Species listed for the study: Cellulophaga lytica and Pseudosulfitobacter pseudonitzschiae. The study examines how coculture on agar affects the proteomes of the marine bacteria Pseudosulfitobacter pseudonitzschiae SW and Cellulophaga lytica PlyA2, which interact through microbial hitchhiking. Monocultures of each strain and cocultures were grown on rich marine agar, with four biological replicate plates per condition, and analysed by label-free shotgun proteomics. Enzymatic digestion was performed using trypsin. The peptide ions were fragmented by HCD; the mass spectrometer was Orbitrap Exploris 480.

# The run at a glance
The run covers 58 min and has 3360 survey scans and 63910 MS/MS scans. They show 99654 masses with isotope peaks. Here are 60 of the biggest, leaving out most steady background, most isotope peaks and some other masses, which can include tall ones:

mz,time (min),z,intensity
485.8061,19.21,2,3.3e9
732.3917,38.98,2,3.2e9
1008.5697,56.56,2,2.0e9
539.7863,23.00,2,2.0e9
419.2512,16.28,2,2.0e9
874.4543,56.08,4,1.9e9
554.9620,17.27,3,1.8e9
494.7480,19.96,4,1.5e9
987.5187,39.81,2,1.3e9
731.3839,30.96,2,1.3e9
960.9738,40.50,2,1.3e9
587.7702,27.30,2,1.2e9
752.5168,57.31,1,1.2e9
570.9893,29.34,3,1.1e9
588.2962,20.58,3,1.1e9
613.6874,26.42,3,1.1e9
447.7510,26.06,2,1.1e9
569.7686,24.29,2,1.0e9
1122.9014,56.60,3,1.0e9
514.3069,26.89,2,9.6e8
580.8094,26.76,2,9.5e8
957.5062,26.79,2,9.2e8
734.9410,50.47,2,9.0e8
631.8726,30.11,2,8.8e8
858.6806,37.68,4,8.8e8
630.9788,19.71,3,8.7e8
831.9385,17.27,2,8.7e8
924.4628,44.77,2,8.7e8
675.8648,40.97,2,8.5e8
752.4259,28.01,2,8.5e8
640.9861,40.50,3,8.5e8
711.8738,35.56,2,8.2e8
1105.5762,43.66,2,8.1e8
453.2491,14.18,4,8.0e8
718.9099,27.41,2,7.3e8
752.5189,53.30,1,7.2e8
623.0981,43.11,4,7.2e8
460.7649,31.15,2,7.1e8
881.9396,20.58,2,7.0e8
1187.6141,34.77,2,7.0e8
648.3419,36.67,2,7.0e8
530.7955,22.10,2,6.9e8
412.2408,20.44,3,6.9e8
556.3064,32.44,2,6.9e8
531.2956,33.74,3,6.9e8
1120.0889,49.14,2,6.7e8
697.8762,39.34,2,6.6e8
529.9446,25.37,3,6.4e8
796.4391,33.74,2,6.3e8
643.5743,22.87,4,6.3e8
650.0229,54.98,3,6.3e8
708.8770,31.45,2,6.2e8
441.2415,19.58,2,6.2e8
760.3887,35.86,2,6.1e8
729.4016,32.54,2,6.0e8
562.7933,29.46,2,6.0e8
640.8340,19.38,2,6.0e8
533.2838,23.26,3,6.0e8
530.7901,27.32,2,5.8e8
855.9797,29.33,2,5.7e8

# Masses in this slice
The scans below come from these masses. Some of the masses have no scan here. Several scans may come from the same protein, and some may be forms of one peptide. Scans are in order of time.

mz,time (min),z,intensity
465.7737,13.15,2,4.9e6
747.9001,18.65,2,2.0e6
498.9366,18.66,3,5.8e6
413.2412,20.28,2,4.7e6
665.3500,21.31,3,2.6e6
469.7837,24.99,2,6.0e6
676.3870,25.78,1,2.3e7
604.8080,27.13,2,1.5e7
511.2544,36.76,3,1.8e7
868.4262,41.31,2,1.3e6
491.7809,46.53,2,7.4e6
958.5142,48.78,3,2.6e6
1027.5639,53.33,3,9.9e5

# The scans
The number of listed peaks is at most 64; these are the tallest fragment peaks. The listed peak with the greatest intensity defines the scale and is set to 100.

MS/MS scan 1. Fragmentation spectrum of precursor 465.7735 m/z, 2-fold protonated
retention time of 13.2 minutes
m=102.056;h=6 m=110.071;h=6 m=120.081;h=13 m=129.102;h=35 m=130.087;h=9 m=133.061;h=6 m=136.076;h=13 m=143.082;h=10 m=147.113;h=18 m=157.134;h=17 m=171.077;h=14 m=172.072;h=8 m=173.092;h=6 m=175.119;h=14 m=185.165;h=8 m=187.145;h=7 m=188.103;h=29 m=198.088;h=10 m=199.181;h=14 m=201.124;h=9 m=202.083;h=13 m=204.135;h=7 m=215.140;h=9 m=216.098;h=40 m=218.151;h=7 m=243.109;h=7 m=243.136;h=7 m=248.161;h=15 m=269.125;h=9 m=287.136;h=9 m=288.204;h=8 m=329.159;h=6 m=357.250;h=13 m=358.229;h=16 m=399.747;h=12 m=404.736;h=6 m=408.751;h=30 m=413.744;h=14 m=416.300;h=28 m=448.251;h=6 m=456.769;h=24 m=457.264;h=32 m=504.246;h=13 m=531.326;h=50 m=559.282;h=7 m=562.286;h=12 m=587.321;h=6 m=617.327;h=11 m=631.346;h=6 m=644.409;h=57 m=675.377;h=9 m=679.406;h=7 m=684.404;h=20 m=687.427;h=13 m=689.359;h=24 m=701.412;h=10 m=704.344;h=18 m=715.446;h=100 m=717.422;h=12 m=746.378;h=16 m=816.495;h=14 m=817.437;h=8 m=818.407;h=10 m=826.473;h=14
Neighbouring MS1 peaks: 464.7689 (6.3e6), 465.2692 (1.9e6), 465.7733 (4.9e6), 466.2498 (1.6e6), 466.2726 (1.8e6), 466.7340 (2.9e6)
Fragment annotation: y6 (715.446), y5 (644.409), y4 (531.326), b2 (216.098), p-NH3²⁺ (457.264), y7²⁺ (408.751), a2 (188.103), y3 (416.300), p-H2O²⁺ (456.769), y6²⁺ (358.229), y1 (175.119), y7 (816.495), y7-H2O²⁺ (399.747), b2-H2O (198.088), b3 (287.136), b3-H2O (269.125), y2 (288.204), int(TA) (173.092)
Sequence: NTAIDKLR (99%)

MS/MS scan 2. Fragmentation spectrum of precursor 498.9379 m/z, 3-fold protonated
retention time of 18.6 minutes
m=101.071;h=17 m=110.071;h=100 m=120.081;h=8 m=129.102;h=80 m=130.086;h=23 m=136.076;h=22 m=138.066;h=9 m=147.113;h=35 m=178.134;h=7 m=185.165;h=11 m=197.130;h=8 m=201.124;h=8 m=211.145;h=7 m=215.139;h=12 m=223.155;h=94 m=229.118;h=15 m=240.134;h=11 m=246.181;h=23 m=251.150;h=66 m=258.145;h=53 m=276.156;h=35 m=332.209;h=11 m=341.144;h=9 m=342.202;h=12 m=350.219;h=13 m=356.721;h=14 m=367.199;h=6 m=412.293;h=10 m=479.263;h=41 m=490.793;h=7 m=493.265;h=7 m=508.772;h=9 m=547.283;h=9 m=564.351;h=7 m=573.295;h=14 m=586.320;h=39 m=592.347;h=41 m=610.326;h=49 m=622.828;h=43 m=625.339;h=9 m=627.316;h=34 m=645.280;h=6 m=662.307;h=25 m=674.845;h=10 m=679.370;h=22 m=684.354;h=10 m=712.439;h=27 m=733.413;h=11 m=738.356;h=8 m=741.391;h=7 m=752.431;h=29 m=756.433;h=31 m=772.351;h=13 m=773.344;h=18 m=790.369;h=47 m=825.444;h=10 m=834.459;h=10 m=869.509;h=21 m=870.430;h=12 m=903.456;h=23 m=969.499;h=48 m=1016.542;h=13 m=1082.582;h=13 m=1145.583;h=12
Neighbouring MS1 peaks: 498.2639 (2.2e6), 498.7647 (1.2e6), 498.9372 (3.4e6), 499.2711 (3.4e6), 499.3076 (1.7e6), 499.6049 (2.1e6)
Fragment annotation: immonium H (110.071), a2 (223.155), y1-H2O (129.102), b2 (251.150), y2-H2O (258.145), b10²⁺ (610.326), y6 (790.369), y10²⁺ (622.828), b4 (479.263), b5 (592.347), y1 (147.113), y2 (276.156), y5 (662.307), y7 (903.456), y1-NH3 (130.086), y11²⁺ (679.370), y6-NH3 (773.344), immonium Q (101.071), int(VE) (229.118), y9²⁺ (573.295), y8 (1016.542), b3 (350.219), y9 (1145.583), int(IVE) (342.202), b3-H2O (332.209), b4²⁺ (240.134), b11²⁺ (674.845), y8²⁺ (508.772), y4 (547.283), int(VE-CO) (201.124), p-NH3³⁺ (493.265), a5 (564.351), y5-NH3 (645.280)
Sequence: HIVELLQDRDEK (99%)

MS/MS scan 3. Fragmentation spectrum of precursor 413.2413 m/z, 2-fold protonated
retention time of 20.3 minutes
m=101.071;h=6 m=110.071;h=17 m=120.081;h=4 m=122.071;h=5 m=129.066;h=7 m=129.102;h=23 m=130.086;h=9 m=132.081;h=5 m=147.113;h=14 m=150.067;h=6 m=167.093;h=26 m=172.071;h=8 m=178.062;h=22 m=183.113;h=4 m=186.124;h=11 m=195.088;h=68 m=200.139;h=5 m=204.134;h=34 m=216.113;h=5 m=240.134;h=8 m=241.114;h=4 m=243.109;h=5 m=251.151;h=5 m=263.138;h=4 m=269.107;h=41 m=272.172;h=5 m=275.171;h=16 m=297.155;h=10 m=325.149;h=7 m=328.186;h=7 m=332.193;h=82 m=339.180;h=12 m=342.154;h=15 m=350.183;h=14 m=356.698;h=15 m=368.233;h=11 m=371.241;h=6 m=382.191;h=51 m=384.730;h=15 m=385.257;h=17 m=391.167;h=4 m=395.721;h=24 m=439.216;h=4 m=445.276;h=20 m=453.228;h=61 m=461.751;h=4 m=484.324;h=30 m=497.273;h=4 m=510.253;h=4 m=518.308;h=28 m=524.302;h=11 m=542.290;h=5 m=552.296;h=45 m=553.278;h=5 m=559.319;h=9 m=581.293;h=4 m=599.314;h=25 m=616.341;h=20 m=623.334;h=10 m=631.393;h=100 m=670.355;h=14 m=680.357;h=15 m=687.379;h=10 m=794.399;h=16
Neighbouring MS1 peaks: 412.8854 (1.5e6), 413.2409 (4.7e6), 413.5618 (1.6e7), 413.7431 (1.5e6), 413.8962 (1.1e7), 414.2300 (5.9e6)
Fragment annotation: y5 (631.393), b2 (195.088), y4 (484.324), a2 (167.093), immonium H (110.071), y3 (385.257), b3 (342.154), y6²⁺ (384.730), b6-NH3²⁺ (339.180), y3-NH3 (368.233), immonium F (120.081)
Sequence: GHFVPRI (90%)

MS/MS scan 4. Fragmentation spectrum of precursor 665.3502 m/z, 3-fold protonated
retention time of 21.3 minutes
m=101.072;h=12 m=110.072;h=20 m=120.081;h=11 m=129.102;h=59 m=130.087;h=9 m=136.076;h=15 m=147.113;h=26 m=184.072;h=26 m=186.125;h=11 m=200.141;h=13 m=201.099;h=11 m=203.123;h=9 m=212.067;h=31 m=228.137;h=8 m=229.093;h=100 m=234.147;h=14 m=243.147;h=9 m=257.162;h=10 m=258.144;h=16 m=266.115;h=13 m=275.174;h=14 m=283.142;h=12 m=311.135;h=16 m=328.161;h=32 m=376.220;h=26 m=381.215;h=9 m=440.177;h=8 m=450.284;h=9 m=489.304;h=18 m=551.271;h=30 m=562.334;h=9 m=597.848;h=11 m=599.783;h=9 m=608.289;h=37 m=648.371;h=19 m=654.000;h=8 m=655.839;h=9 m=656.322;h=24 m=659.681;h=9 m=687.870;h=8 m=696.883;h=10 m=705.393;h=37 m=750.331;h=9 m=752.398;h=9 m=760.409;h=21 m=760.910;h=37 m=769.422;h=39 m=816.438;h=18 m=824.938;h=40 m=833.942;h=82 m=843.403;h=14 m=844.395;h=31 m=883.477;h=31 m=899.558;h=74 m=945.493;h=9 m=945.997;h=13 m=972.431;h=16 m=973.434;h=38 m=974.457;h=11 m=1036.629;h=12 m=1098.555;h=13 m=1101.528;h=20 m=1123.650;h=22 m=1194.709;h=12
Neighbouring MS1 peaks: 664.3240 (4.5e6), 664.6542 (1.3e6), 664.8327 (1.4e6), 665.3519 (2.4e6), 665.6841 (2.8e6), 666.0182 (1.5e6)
Fragment annotation: b2 (229.093), y15²⁺ (833.942), y8 (899.558), y1-H2O (129.102), y15-H2O²⁺ (824.938), y14²⁺ (769.422), y14-NH3²⁺ (760.910), y13²⁺ (705.393), b3 (328.161), y16²⁺ (883.477), b2-NH3 (212.067), y3 (376.220), y1 (147.113), y10 (1123.650), y14-H2O²⁺ (760.409), immonium H (110.072), y12²⁺ (648.371), y4 (489.304), b3-NH3 (311.135), y2-NH3 (258.144), y2 (275.174), immonium Q (101.072), y11²⁺ (597.848), a2 (201.099), y13-NH3²⁺ (696.883), y2-H2O (257.162), y10²⁺ (562.334), y8²⁺ (450.284), y1-NH3 (130.087), b4-NH3 (440.177)
Sequence: NNVEQNTASHPSLILTQK (99%)

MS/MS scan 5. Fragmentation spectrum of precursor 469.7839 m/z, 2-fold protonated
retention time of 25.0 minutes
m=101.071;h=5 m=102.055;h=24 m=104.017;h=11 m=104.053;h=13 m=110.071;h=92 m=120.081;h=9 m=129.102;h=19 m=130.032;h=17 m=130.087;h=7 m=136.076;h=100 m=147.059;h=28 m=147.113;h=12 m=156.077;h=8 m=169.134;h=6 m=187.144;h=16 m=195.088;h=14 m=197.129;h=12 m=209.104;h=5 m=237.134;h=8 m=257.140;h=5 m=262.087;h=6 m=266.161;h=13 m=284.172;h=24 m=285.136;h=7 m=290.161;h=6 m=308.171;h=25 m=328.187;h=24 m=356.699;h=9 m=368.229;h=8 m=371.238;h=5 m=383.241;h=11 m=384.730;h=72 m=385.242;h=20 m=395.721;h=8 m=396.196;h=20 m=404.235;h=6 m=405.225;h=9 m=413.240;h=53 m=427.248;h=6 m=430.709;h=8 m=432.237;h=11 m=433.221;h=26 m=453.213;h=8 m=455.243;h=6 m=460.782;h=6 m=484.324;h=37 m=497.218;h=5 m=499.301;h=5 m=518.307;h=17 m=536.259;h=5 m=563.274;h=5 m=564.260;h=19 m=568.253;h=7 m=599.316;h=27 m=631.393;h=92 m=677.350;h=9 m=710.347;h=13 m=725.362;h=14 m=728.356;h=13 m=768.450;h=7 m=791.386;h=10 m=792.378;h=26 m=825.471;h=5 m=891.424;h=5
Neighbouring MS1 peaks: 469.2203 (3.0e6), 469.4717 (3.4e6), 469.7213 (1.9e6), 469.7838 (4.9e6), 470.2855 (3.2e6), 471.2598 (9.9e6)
Compared with scan 3, this peptide measures about 113.09 Da heavier. Shared peaks include scan 3's y4, y5 and y6²⁺. Moved by the same mass: scan 3's b2 to 308.171 (b3 here), b3 to 455.243 (b4 here).
Fragment annotation: y5 (631.393), immonium H (110.071), y6²⁺ (384.730), y7²⁺ (413.240), y4 (484.324), b3 (308.171), immonium F (120.081), y3-NH3 (368.229), b7-NH3²⁺ (395.721), y6 (768.450), b7²⁺ (404.235), p-H2O²⁺ (460.782), b4 (455.243), b3-H2O (290.161), a4 (427.248), y7 (825.471)
Sequence: LGHFVPRI (99%)

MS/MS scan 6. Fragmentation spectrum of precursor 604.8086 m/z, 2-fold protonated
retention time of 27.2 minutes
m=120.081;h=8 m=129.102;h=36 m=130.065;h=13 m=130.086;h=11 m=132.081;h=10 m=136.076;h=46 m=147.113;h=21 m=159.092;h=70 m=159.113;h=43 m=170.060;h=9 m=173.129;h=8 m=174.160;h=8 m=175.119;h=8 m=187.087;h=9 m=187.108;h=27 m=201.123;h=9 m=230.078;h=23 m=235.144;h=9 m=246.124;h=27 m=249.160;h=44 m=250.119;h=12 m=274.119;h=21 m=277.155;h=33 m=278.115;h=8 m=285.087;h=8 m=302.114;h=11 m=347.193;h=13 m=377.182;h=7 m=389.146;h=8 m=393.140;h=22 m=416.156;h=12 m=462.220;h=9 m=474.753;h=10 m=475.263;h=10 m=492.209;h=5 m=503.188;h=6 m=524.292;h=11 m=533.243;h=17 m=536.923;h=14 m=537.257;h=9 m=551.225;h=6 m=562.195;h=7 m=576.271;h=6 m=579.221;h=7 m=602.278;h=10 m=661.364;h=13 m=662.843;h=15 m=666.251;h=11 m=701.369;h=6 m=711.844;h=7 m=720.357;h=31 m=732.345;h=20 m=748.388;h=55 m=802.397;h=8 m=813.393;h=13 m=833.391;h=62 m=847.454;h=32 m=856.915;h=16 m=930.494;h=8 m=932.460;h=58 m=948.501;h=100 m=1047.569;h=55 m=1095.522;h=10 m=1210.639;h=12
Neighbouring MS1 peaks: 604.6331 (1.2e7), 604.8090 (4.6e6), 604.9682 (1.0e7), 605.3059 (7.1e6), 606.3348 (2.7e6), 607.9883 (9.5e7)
Fragment annotation: immonium W (159.092), y6 (833.391), y7 (932.460), immonium Y (136.076), a2 (249.160), b2 (277.155), y5 (732.345), y8 (1095.522), y1 (175.119)
Sequence: LYVTEWNQR (99%)
Looks chimeric with: VSWDNYVTVSKADAEK (3+), giving y1 (147.113), b2 (187.108), y3 (347.193), y4 (462.220), y7 (748.388), y8 (847.454), y9 (948.501), y10 (1047.569), y11 (1210.639)

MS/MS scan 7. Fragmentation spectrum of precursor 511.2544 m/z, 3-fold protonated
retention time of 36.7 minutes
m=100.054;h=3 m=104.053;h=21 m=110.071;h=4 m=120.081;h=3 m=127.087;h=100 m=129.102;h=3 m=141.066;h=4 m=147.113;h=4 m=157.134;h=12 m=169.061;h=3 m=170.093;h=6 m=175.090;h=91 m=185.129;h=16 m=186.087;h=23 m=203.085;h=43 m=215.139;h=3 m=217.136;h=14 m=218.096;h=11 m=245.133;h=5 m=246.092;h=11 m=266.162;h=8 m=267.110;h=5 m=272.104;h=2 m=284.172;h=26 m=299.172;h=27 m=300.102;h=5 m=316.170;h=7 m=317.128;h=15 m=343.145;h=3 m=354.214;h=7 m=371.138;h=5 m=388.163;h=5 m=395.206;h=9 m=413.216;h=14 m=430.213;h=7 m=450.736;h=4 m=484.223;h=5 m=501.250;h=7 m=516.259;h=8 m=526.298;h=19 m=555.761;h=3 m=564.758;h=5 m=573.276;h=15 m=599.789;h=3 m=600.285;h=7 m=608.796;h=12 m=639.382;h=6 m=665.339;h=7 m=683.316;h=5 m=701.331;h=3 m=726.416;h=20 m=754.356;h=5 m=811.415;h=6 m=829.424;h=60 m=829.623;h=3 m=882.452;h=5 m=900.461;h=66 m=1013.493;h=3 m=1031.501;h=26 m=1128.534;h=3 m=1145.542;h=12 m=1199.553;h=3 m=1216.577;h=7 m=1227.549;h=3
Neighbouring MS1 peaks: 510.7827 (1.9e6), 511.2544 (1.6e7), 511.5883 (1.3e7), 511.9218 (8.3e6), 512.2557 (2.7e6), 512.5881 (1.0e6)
Fragment annotation: none
Sequence: none found

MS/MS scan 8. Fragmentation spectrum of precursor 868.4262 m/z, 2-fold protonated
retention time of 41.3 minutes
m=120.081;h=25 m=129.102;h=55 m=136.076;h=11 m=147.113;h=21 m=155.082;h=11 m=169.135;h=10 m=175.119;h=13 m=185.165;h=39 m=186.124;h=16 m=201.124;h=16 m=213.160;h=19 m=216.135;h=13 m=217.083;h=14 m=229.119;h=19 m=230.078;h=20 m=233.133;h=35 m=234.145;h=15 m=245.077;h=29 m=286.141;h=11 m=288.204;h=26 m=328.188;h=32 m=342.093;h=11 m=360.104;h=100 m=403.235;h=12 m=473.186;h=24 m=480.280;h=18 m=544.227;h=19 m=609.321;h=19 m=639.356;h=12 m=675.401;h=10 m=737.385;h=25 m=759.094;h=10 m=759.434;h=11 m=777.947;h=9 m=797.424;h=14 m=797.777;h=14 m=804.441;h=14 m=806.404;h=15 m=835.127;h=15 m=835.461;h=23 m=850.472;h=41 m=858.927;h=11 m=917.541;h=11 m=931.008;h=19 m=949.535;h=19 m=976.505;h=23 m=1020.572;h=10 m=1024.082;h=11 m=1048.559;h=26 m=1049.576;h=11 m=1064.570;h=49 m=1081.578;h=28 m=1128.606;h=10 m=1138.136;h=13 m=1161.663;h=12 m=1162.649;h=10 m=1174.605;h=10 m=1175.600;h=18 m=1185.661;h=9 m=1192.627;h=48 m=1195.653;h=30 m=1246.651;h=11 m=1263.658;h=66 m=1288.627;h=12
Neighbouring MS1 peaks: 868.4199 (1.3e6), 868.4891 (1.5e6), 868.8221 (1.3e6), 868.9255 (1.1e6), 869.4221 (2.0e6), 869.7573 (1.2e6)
Fragment annotation: b3 (360.104), y11 (1263.658), y1-H2O (129.102), y9 (1064.570), y10 (1192.627), y7 (850.472), int(VL-CO) (185.165), int(DVL) (328.188), b2 (245.077), y6 (737.385), immonium F (120.081), b4 (473.186), y1 (147.113), int(DL) (229.119), b5 (544.227), y5 (609.321), int(VL) (213.160), y8 (949.535), y10-NH3 (1175.600), y4 (480.280), int(DL-CO) (201.124), a2 (217.083), y11-NH3 (1246.651), b3-H2O (342.093), y10-H2O (1174.605)
Sequence: DEDLAQDVLQESFVK (99%)

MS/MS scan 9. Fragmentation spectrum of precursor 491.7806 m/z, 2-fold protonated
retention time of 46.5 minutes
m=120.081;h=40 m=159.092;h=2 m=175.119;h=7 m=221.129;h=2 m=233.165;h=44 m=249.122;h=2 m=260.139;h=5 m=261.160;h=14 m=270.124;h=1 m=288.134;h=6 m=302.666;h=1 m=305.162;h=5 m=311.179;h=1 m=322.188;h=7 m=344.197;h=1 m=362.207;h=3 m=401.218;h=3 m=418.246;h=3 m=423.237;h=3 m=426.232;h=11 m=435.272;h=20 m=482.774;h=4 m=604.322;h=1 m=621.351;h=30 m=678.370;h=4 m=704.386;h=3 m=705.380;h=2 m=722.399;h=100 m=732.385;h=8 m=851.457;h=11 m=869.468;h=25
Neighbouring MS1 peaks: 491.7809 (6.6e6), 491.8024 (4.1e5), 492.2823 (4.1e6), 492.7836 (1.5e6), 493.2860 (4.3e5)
Fragment annotation: y5 (722.399), a2 (233.165), immonium F (120.081), y4 (621.351), y6 (869.468), y3 (435.272), b2 (261.160), y6-H2O (851.457), y6-H2O²⁺ (426.232), y2 (322.188), y1 (175.119), int(TW) (288.134), int(TW-CO) (260.139), y2-NH3 (305.162), p-H2O²⁺ (482.774), y3-NH3 (418.246), int(TWL) (401.218), y5-H2O (704.386), b3 (362.207), int(FT) (249.122), immonium W (159.092), int(FT-CO) (221.129), y4-NH3 (604.322), int(TW-H2O) (270.124), b3-H2O (344.197), y4²⁺ (311.179), y4-NH3²⁺ (302.666)
Sequence: LFTWLFR (99%)

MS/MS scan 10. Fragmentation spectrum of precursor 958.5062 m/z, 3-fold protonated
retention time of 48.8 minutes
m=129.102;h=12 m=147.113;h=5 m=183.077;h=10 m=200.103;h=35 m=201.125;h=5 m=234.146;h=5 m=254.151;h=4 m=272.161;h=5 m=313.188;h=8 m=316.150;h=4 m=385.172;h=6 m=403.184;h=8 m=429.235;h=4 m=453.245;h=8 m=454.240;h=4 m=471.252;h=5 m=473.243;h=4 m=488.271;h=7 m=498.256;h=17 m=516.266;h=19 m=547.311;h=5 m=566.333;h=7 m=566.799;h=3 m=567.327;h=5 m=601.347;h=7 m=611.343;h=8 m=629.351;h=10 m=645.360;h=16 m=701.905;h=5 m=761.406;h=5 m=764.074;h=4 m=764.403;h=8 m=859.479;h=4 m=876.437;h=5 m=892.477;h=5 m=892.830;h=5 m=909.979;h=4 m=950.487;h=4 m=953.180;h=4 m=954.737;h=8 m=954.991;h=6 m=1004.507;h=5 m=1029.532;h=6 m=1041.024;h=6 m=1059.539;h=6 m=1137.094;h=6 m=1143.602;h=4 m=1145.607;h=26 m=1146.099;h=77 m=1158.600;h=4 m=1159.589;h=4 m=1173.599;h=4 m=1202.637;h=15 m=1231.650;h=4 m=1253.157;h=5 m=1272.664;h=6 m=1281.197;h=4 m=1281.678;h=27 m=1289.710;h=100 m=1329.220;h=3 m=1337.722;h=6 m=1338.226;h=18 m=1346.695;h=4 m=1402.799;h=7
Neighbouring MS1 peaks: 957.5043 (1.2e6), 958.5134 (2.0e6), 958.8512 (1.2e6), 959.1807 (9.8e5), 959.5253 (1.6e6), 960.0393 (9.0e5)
Fragment annotation: b2 (200.103), y20²⁺ (1145.607), y1-H2O (129.102), b2-NH3 (183.077), b5-H2O (453.245), b3 (313.188), b6-H2O (566.333), y23-NH3²⁺ (1272.664), y20-NH3²⁺ (1137.094), y24²⁺ (1337.722), y5 (547.311), y8 (876.437), y7 (761.406), y1 (147.113), b5 (471.252), y9 (1004.507), int(LGT) (272.161), y2 (234.146), y12 (1346.695), int(LGT-H2O) (254.151), y11 (1231.650), int(PLFD) (473.243), y24-NH3²⁺ (1329.220), y10²⁺ (566.799)
Sequence: AQLGTIPLFDKTLEDVKQDVDAEISK (90%)

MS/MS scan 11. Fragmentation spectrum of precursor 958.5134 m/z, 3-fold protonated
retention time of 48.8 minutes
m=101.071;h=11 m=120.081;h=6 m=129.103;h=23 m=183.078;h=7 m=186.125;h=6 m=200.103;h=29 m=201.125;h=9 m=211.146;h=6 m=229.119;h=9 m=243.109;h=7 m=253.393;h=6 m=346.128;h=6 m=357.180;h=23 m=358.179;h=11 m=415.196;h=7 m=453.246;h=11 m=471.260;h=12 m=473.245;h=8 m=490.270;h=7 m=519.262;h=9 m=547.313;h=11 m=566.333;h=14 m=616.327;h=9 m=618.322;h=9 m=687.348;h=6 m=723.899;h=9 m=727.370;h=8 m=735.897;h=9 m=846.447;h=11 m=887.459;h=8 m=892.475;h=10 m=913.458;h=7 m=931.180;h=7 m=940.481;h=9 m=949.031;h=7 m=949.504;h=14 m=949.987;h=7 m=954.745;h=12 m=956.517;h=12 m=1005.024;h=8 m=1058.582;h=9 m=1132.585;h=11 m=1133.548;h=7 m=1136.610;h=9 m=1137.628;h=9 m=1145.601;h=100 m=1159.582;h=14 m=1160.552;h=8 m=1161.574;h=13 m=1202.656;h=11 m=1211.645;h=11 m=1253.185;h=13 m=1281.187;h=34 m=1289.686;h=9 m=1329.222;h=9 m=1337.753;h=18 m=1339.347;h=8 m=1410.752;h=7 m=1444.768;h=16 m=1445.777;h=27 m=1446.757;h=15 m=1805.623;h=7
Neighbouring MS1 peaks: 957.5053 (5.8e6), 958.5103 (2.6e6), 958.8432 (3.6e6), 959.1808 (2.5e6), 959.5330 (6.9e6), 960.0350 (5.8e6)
The same precursor as scan 10 and at about the same time. Shared peaks include that scan's b2, b5, y5 and y20²⁺.
Fragment annotation: y20²⁺ (1145.601), y23²⁺ (1281.187), b2 (200.103), y1-H2O (129.103), b6-H2O (566.333), b5 (471.260), y5 (547.313), b5-H2O (453.246), immonium Q (101.071), y10 (1132.585), y11²⁺ (616.327), y20-H2O²⁺ (1136.610), y24-NH3²⁺ (1329.222), int(PLFD) (473.245), b2-NH3 (183.078), immonium F (120.081)
Sequence: AQLGTIPLFDKTLEDVKQDVDAEISK (90%)

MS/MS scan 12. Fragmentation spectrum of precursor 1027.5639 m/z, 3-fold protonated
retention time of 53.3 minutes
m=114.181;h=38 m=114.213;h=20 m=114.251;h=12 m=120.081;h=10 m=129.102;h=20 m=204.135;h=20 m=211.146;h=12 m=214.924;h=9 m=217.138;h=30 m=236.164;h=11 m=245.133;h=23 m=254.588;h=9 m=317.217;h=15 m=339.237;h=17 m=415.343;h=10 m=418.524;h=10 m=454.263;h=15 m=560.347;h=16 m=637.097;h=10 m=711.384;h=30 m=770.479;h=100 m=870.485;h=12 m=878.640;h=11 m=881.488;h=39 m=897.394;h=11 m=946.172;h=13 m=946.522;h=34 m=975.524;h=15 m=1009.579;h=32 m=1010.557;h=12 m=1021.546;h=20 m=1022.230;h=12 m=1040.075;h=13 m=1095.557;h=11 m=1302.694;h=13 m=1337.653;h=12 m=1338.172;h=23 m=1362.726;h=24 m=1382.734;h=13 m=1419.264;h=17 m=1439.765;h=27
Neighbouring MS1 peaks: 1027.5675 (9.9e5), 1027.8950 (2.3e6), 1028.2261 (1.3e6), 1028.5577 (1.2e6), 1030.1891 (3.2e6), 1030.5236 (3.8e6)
Fragment annotation: none
Sequence: not identified

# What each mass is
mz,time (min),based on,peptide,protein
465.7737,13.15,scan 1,NTAIDKLR,RNA polymerase sigma factor (F0RAM6)
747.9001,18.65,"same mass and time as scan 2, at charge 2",HIVELLQDRDEK,RNA polymerase sigma factor (F0RAM6)
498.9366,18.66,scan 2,HIVELLQDRDEK,RNA polymerase sigma factor (F0RAM6)
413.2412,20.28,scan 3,GHFVPRI,Lipoprotein (F0RCS8)
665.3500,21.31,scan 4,NNVEQNTASHPSLILTQK,Heparinase II/III family protein (F0RHM1)
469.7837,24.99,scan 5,LGHFVPRI,Lipoprotein (F0RCS8)
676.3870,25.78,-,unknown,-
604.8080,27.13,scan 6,LYVTEWNQR,Lipoprotein (F0RCS8)
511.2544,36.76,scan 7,unknown,-
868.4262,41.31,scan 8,DEDLAQDVLQESFVK,RNA polymerase sigma factor (F0RAM6)
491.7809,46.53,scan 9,LFTWLFR,RNA polymerase sigma factor (F0RAM6)
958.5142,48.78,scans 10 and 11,AQLGTIPLFDKTLEDVKQDVDAEISK,Heparinase II/III family protein (F0RHM1)
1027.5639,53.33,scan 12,unknown,-

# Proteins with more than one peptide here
- Scans 1, 2, 8 and 9: 4 peptides of RNA polymerase sigma factor (Celly_0584, F0RAM6). These scans cover residues 8-19, 42-56, 71-77 and 81-88 of its 187 residues.
- Scans 3, 5 and 6: 3 peptides of Lipoprotein (Celly_2993, F0RCS8). These scans cover residues 88-96 and 143-150 of its 150 residues.
- Scans 4, 10 and 11: 2 peptides of Heparinase II/III family protein (Celly_0295, F0RHM1). These scans cover residues 28-45 and 52-77 of its 754 residues.